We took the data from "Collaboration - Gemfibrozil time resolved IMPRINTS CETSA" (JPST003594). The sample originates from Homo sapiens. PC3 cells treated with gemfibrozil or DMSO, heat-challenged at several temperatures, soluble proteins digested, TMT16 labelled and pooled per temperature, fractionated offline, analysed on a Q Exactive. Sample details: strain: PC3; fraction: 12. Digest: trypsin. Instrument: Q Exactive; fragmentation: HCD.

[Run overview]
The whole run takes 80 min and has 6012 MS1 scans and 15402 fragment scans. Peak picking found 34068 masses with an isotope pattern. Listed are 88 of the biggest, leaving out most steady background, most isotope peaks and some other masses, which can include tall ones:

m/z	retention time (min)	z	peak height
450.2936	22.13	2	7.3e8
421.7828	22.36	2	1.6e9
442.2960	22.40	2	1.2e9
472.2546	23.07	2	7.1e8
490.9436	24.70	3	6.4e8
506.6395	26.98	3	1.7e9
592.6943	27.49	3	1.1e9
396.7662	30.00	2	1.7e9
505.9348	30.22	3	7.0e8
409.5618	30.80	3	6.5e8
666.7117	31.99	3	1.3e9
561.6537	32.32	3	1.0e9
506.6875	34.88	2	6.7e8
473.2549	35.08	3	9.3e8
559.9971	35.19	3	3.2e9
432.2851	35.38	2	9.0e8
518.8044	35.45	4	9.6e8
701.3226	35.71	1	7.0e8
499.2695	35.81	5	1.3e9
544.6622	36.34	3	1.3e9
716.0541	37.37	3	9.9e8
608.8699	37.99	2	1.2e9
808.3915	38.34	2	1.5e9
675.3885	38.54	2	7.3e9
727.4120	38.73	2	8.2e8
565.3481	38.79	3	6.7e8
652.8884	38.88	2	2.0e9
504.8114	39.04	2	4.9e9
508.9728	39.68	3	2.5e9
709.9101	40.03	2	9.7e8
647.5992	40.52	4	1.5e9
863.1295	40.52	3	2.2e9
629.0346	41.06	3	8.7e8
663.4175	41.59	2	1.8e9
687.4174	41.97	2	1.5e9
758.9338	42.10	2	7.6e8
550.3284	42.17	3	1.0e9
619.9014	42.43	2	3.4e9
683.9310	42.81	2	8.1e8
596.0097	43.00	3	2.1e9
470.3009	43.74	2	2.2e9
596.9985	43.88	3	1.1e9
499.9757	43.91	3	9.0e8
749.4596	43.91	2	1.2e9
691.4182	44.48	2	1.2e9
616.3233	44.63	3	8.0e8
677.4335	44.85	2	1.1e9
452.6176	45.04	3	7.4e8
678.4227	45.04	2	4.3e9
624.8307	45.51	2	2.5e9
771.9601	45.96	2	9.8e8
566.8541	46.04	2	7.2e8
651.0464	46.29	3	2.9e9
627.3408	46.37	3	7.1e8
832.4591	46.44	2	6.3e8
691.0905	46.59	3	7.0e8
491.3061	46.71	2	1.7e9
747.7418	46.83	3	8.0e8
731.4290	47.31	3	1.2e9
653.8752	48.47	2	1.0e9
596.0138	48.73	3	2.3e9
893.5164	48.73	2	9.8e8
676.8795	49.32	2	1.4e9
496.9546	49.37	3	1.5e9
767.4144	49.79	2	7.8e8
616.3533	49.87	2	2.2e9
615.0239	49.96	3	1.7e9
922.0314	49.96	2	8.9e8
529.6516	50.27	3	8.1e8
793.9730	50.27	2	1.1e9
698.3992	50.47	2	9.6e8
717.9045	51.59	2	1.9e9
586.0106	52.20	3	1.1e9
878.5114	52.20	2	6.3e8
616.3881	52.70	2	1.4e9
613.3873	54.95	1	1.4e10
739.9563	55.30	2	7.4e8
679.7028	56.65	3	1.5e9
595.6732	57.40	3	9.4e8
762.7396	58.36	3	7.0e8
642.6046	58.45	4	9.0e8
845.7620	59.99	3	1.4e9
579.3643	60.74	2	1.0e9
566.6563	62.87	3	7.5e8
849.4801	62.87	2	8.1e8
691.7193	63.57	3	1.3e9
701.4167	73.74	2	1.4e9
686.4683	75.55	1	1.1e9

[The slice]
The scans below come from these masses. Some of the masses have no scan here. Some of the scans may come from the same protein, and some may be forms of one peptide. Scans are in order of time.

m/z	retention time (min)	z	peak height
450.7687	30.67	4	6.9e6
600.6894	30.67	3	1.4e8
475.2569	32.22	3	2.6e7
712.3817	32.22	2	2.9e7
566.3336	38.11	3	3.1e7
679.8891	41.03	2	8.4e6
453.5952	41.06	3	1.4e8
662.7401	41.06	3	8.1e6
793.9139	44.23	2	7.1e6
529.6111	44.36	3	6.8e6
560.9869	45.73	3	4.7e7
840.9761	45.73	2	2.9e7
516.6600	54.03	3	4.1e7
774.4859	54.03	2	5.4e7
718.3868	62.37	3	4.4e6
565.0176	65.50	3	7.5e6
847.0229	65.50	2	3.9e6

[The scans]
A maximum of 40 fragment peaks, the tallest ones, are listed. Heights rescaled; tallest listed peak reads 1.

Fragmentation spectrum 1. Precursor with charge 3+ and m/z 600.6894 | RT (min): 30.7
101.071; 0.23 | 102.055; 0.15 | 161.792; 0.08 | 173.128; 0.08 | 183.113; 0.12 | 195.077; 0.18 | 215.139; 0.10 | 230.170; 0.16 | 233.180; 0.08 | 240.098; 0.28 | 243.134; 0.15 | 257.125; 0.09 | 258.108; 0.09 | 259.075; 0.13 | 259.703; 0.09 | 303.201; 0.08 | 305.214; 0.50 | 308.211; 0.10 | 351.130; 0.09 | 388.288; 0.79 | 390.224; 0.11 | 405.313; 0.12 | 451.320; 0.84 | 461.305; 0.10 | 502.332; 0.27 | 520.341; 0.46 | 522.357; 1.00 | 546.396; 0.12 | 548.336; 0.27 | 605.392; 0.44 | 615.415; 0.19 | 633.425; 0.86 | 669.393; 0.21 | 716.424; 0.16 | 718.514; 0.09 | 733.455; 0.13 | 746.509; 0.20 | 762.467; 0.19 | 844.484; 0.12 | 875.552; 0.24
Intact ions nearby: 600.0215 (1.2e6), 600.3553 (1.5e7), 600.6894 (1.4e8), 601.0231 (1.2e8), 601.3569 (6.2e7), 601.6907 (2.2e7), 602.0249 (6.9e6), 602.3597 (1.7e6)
What it could be:
1. ISK[+304.2071]LEQQM[+15.9949]AK[+304.2071] | 0.99
Source protein: Coronin-1C (CORO1C, Q9ULV4)
Marked peaks: 451.320 y1; 522.357 y2; 669.393 y3; 633.425 b3; 746.509 b4; 875.552 b5; 605.392 y3-CH4SO; 733.455 y4-CH4SO; 183.113 b2-H2O; 615.415 b3-H2O; 308.211 b3-H2O++; 173.128 a2; 718.514 a4; 762.467 SK[+304.2071]LE internal; 101.071 imm. Q; 102.055 imm. E; 305.214 cleaved tag

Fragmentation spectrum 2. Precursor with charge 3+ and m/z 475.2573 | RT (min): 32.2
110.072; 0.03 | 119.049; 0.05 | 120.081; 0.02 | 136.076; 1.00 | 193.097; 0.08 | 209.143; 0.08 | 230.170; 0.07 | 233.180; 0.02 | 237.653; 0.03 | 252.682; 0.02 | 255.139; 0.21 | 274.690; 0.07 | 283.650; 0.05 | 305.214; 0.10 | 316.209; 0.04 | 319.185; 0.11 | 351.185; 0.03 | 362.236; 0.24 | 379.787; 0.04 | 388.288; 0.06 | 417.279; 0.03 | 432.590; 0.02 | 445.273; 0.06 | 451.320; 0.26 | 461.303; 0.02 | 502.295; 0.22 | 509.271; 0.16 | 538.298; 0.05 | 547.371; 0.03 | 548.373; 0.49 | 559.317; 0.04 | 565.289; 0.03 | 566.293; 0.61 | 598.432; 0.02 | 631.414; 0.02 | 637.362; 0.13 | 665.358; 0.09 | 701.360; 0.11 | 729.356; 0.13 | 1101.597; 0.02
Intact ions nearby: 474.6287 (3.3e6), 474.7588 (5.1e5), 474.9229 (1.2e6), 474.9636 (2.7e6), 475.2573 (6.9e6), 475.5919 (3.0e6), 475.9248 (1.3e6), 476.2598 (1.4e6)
What it could be:
1. [+304.2071]-GM[+15.9949]GYM[+15.9949]PK[+304.2071] | 0.99
Source protein: Coronin-1C (CORO1C, Q9ULV4) (or a close relative)
Marked peaks: 451.320 y1; 548.373 y2; 274.690 y2++; 362.236 b1; 509.271 b2; 566.293 b3; 729.356 b4; 631.414 y3-CH4SO; 445.273 b2-CH4SO; 502.295 b3-CH4SO; 665.358 b4-CH4SO; 538.298 a3; 701.360 a4; 136.076 imm. Y; 305.214 cleaved tag

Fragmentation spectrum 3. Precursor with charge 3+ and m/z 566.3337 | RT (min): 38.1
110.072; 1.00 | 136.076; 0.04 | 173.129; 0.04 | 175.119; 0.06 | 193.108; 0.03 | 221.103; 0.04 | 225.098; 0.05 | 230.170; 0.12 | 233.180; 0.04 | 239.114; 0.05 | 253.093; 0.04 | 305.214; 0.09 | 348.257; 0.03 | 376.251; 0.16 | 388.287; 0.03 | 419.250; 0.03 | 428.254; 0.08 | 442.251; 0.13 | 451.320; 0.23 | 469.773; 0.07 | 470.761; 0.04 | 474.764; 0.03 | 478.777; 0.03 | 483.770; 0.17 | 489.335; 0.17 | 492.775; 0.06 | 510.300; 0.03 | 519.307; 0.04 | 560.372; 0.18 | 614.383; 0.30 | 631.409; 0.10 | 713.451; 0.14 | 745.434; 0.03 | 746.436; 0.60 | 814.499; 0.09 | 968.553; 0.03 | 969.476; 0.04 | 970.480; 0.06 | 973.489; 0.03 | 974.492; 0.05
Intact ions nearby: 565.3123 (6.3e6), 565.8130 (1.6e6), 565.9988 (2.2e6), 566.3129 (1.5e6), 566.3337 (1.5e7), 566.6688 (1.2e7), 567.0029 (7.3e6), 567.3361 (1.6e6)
What it could be:
1. [+304.2071]-ALAADHTVYK[+304.2071] | 0.99
Source protein: Quinone oxidoreductase (CRYZ, Q08257)
Marked peaks: 451.320 y1; 614.383 y2; 713.451 y3; 814.499 y4; 376.251 b1; 489.335 b2; 560.372 b3; 631.409 b4; 746.436 b5; 442.251 b6++; 492.775 b7++; 483.770 b7-H2O++; 348.257 a1; 221.103 HT-H2O internal; 225.098 DH-CO internal; 239.114 HT internal; 253.093 DH internal; 110.072 imm. H; 136.076 imm. Y; 305.214 cleaved tag

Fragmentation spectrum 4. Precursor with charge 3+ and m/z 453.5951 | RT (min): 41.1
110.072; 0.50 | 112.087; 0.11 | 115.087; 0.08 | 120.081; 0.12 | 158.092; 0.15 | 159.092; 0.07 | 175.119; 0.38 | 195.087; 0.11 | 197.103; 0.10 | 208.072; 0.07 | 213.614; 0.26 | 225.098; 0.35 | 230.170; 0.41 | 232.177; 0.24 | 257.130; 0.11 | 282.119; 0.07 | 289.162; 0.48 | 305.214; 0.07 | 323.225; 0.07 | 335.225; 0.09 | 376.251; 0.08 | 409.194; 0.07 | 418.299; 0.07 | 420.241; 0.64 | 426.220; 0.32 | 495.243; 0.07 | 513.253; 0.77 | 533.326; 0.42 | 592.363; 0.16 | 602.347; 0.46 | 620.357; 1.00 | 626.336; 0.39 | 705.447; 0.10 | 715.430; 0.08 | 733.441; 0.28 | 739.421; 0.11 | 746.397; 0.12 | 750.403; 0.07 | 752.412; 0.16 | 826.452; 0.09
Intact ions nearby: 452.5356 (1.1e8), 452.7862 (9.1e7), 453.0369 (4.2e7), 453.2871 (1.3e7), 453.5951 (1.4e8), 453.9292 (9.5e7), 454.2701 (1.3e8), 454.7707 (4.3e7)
What it could be:
1. [+304.2071]-DLSLLSHGGR | 0.99
Source protein: Quinone oxidoreductase (CRYZ, Q08257)
Marked peaks: 175.119 y1; 289.162 y3; 426.220 y4; 213.614 y4++; 513.253 y5; 257.130 y5++; 626.336 y6; 739.421 y7; 826.452 y8; 420.241 b1; 533.326 b2; 620.357 b3; 733.441 b4; 158.092 y1-NH3; 409.194 y4-NH3; 495.243 y5-H2O; 602.347 b3-H2O; 715.430 b4-H2O; 592.363 a3; 705.447 a4; 195.087 HG internal; 197.103 SH-CO internal; 225.098 SH internal; 282.119 SHG internal; 110.072 imm. H; 112.087 imm. R-NH3; 305.214 cleaved tag

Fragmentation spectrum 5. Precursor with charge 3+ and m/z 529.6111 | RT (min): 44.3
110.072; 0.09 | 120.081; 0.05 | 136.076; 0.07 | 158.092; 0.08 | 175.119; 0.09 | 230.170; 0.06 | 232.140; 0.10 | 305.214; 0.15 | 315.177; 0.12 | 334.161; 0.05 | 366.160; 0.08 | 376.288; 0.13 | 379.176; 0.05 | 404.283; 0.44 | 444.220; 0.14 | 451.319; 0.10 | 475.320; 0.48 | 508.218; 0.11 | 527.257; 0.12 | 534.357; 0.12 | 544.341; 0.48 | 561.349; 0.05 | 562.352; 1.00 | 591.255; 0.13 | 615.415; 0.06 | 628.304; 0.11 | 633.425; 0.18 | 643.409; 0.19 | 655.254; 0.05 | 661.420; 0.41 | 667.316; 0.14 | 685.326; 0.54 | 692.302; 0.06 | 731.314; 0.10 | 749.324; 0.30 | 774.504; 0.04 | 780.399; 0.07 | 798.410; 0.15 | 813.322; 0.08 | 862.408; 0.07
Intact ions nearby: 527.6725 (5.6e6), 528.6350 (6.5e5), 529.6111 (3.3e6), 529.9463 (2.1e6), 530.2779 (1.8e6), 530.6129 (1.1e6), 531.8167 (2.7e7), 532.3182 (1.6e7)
What it could be:
1. [+304.2071]-VASVLGTM[+15.9949]EM[+15.9949]GR | 0.99
Source protein: Aflatoxin B1 aldehyde reductase member 2 (AKR7A2, O43488)
Marked peaks: 175.119 y1; 232.140 y2; 379.176 y3; 508.218 y4; 655.254 y5; 813.322 y7; 404.283 b1; 475.320 b2; 562.352 b3; 661.420 b4; 774.504 b5; 158.092 y1-NH3; 315.177 y3-CH4SO; 444.220 y4-CH4SO; 591.255 y5-CH4SO; 692.302 y6-CH4SO; 749.324 y7-CH4SO; 862.408 y8-CH4SO; 544.341 b3-H2O; 643.409 b4-H2O; 376.288 a1; 534.357 a3; 633.425 a4; 305.214 cleaved tag

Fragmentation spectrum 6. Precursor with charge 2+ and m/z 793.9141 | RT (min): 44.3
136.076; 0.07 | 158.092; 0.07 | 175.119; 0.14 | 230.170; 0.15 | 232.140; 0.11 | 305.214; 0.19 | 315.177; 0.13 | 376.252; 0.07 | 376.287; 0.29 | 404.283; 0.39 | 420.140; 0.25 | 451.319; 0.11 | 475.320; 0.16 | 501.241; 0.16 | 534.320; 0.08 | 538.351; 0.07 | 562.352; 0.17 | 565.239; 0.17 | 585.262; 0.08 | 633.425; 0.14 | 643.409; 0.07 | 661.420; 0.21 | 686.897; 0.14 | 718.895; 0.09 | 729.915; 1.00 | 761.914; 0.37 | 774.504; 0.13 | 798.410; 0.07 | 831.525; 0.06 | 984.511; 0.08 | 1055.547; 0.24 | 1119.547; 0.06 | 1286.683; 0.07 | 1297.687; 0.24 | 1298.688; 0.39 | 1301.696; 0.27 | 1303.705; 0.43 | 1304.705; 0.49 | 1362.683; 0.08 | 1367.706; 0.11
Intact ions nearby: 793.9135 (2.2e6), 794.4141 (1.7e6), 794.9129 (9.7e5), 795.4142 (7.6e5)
Same neutral mass as scan 5, in a different charge state and at about the same time. The peaks in common include that scan's b1, b2, b3, b4, b5, y1 and y2.
What it could be:
1. [+304.2071]-VASVLGTM[+15.9949]EM[+15.9949]GR | 0.99
Source protein: Aflatoxin B1 aldehyde reductase member 2 (AKR7A2, O43488)
Marked peaks: 175.119 y1; 232.140 y2; 404.283 b1; 475.320 b2; 562.352 b3; 661.420 b4; 774.504 b5; 831.525 b6; 158.092 y1-NH3; 315.177 y3-CH4SO; 1119.547 y11-CH4SO; 643.409 b4-H2O; 376.287 a1; 633.425 a4; 761.914 parent-CH4SO++; 305.214 cleaved tag

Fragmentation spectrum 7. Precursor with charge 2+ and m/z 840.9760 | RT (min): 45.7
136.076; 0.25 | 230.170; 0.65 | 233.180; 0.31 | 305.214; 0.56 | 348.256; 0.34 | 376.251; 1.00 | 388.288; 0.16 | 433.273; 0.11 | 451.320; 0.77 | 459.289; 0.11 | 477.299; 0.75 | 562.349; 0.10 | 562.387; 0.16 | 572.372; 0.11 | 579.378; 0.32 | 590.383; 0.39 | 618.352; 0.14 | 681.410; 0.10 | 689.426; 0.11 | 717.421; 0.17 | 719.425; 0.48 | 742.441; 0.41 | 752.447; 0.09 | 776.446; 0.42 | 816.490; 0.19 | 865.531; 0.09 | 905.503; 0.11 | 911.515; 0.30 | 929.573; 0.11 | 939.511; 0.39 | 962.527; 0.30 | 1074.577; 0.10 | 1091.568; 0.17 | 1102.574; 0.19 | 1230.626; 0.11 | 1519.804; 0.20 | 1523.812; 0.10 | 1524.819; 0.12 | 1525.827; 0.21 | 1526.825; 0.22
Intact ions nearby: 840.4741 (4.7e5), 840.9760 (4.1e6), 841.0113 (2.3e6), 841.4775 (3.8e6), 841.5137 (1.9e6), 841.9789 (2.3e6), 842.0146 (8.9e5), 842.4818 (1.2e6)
What it could be:
1. [+304.2071]-ATIEGYYQK[+304.2071] | 0.99
Source protein: Phosphoacetylglucosamine mutase (PGM3, O95394)
Marked peaks: 451.320 y1; 579.378 y2; 742.441 y3; 905.503 y4; 962.527 y5; 1091.568 y6; 376.251 b1; 477.299 b2; 590.383 b3; 719.425 b4; 776.446 b5; 939.511 b6; 1102.574 b7; 1230.626 b8; 562.349 y2-NH3; 459.289 b2-H2O; 572.372 b3-H2O; 348.256 a1; 562.387 a3; 911.515 a6; 1074.577 a7; 136.076 imm. Y; 305.214 cleaved tag
Likely also present: [+304.2071]-AANGVVLATEK[+304.2071], charge 2, m/z 841.01; its peaks: 618.352 b4; 681.410 y3; 717.421 b5; 752.447 y4; 816.490 b6; 865.531 y5; 929.573 b7

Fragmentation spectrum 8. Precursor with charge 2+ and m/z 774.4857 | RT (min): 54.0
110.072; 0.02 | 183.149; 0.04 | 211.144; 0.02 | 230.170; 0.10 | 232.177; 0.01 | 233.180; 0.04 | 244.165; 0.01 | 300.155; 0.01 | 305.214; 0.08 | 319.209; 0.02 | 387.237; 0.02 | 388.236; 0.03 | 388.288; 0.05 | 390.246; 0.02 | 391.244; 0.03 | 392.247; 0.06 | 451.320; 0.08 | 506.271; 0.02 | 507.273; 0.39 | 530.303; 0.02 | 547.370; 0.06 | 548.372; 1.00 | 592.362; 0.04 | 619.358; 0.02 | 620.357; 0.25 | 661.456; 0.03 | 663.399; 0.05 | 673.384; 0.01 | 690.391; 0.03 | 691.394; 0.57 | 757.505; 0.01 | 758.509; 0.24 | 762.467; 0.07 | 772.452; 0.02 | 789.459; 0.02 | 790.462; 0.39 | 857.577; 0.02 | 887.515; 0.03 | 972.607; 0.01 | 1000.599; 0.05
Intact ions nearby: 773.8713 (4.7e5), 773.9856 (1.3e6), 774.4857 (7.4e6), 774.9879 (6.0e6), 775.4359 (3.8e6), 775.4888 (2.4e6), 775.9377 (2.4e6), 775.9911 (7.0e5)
What it could be:
1. [+304.2071]-SDIAVPIPK[+304.2071] | 0.99
Source protein: Quinone oxidoreductase (CRYZ, Q08257)
Marked peaks: 451.320 y1; 548.372 y2; 661.456 y3; 758.509 y4; 857.577 y5; 392.247 b1; 507.273 b2; 620.357 b3; 691.394 b4; 790.462 b5; 887.515 b6; 1000.599 b7; 673.384 b4-H2O; 772.452 b5-H2O; 592.362 a3; 663.399 a4; 762.467 a5; 972.607 a7; 183.149 PI-CO internal; 211.144 PI internal; 300.155 DIA internal; 305.214 cleaved tag

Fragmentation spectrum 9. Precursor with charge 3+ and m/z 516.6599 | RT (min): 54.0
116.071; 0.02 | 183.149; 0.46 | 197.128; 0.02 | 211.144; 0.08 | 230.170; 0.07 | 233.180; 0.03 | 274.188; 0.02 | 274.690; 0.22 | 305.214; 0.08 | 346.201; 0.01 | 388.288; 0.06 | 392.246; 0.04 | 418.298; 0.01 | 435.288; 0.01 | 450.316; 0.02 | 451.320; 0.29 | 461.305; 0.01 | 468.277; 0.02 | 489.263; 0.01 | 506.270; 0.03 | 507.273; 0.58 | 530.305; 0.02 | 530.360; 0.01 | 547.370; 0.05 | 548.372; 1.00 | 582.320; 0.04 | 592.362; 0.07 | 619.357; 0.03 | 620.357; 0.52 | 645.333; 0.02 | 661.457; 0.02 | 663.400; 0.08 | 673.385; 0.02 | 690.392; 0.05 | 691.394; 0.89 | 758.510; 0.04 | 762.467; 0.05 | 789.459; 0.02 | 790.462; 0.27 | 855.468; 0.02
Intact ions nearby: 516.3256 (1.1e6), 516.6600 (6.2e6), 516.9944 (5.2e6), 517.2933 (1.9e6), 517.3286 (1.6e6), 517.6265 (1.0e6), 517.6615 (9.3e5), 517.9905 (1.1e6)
The same neutral mass as scan 8, at another charge and at about the same time. Recurring here: scan 8's b2, b3, b4, b5, y1, y2, y3 and y4.
What it could be:
1. [+304.2071]-SDIAVPIPK[+304.2071] | 0.99
Source protein: Quinone oxidoreductase (CRYZ, Q08257)
Marked peaks: 451.320 y1; 548.372 y2; 274.690 y2++; 661.457 y3; 758.510 y4; 392.246 b1; 507.273 b2; 620.357 b3; 691.394 b4; 790.462 b5; 530.360 y2-H2O; 489.263 b2-H2O; 673.385 b4-H2O; 592.362 a3; 663.400 a4; 762.467 a5; 183.149 PI-CO internal; 197.128 VP internal; 211.144 PI internal; 305.214 cleaved tag

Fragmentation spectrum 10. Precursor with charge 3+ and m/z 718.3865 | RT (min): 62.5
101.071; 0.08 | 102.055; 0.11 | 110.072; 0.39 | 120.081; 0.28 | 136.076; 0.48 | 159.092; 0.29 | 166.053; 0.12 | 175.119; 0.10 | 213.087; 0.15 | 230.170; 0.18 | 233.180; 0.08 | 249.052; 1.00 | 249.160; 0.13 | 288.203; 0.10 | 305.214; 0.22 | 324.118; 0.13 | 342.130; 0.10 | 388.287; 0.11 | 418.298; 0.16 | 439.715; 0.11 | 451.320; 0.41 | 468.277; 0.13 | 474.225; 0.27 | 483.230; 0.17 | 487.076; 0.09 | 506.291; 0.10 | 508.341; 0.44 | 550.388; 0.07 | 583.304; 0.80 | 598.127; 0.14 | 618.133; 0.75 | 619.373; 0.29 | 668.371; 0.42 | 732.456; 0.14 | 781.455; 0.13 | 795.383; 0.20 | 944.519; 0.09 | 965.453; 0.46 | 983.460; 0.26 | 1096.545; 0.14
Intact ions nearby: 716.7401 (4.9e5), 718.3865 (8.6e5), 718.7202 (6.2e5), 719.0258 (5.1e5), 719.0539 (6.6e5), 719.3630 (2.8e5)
What it could be:
1. [+304.2071]-YDPDTSIIYLC[+57.0215]GK[+304.2071] | 0.99
Source protein: Coronin-1C (CORO1C, Q9ULV4)
Marked peaks: 451.320 y1; 508.341 y2; 668.371 y3; 781.455 y4; 944.519 y5; 468.277 b1; 583.304 b2; 795.383 b4; 983.460 b6; 1096.545 b7; 965.453 b6-H2O; 213.087 DP internal; 136.076 imm. Y; 305.214 cleaved tag

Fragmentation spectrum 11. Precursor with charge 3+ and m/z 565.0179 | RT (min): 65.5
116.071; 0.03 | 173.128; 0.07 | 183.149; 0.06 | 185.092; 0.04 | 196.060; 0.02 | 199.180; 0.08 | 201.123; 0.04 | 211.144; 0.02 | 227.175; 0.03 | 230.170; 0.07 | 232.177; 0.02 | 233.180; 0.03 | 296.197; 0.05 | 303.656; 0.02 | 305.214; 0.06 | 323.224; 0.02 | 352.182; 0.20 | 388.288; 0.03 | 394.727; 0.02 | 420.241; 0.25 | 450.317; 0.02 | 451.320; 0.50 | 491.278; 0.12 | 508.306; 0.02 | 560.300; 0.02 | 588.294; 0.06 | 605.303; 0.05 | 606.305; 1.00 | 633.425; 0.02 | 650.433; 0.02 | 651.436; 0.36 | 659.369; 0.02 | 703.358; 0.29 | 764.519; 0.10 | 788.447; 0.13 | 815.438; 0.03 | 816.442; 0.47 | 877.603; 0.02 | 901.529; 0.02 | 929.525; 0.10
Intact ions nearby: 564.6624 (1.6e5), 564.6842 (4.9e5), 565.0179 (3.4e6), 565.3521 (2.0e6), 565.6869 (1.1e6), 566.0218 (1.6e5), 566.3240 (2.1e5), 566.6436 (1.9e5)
What it could be:
1. [+304.2071]-N[+0.9840]ADPILISLK[+304.2071] | 0.99
Source protein: Coronin-1C (CORO1C, Q9ULV4)
Marked peaks: 451.320 y1; 651.436 y3; 764.519 y4; 877.603 y5; 420.241 b1; 491.278 b2; 606.305 b3; 703.358 b4; 816.442 b5; 929.525 b6; 633.425 y3-H2O; 588.294 b3-H2O; 788.447 a5; 901.529 a6; 173.128 IS-CO internal; 183.149 PI-CO internal; 199.180 IL-CO internal; 201.123 IS internal; 211.144 PI internal; 227.175 IL internal; 305.214 cleaved tag

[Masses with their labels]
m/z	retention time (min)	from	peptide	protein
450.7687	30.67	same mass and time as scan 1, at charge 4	ISK[+304.2071]LEQQM[+15.9949]AK[+304.2071]	CORO1C
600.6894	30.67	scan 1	ISK[+304.2071]LEQQM[+15.9949]AK[+304.2071]	CORO1C
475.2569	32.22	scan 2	[+304.2071]-GM[+15.9949]GYM[+15.9949]PK[+304.2071]	CORO1C (or a close relative)
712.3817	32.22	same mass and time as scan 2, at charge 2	[+304.2071]-GM[+15.9949]GYM[+15.9949]PK[+304.2071]	CORO1C (or a close relative)
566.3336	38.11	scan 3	[+304.2071]-ALAADHTVYK[+304.2071]	CRYZ
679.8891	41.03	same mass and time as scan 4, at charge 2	[+304.2071]-DLSLLSHGGR	CRYZ
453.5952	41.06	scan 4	[+304.2071]-DLSLLSHGGR	CRYZ
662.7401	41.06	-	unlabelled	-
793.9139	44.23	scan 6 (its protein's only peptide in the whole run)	[+304.2071]-VASVLGTM[+15.9949]EM[+15.9949]GR	AKR7A2 (rests on one peptide)
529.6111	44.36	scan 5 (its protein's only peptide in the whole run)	[+304.2071]-VASVLGTM[+15.9949]EM[+15.9949]GR	AKR7A2 (rests on one peptide)
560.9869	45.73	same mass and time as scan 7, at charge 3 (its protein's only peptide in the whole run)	[+304.2071]-ATIEGYYQK[+304.2071]	PGM3 (rests on one peptide)
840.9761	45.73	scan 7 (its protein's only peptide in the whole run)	[+304.2071]-ATIEGYYQK[+304.2071]	PGM3 (rests on one peptide)
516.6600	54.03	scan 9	[+304.2071]-SDIAVPIPK[+304.2071]	CRYZ
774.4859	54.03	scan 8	[+304.2071]-SDIAVPIPK[+304.2071]	CRYZ
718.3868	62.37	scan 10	[+304.2071]-YDPDTSIIYLC[+57.0215]GK[+304.2071]	CORO1C
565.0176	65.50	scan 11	[+304.2071]-N[+0.9840]ADPILISLK[+304.2071]	CORO1C
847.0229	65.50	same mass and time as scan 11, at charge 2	[+304.2071]-N[+0.9840]ADPILISLK[+304.2071]	CORO1C

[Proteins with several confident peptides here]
- Scans 1, 2, 10 and 11: 4 peptides of Coronin-1C (CORO1C, Q9ULV4). These scans cover residues 273-285, 316-322, 382-391 and 462-471 of its 474 residues. 1 of the peptides could also come from a close relative.
- Scans 3, 4, 8 and 9: 3 peptides of Quinone oxidoreductase (CRYZ, Q08257). These scans cover residues 26-34, 107-116 and 233-242 of its 329 residues.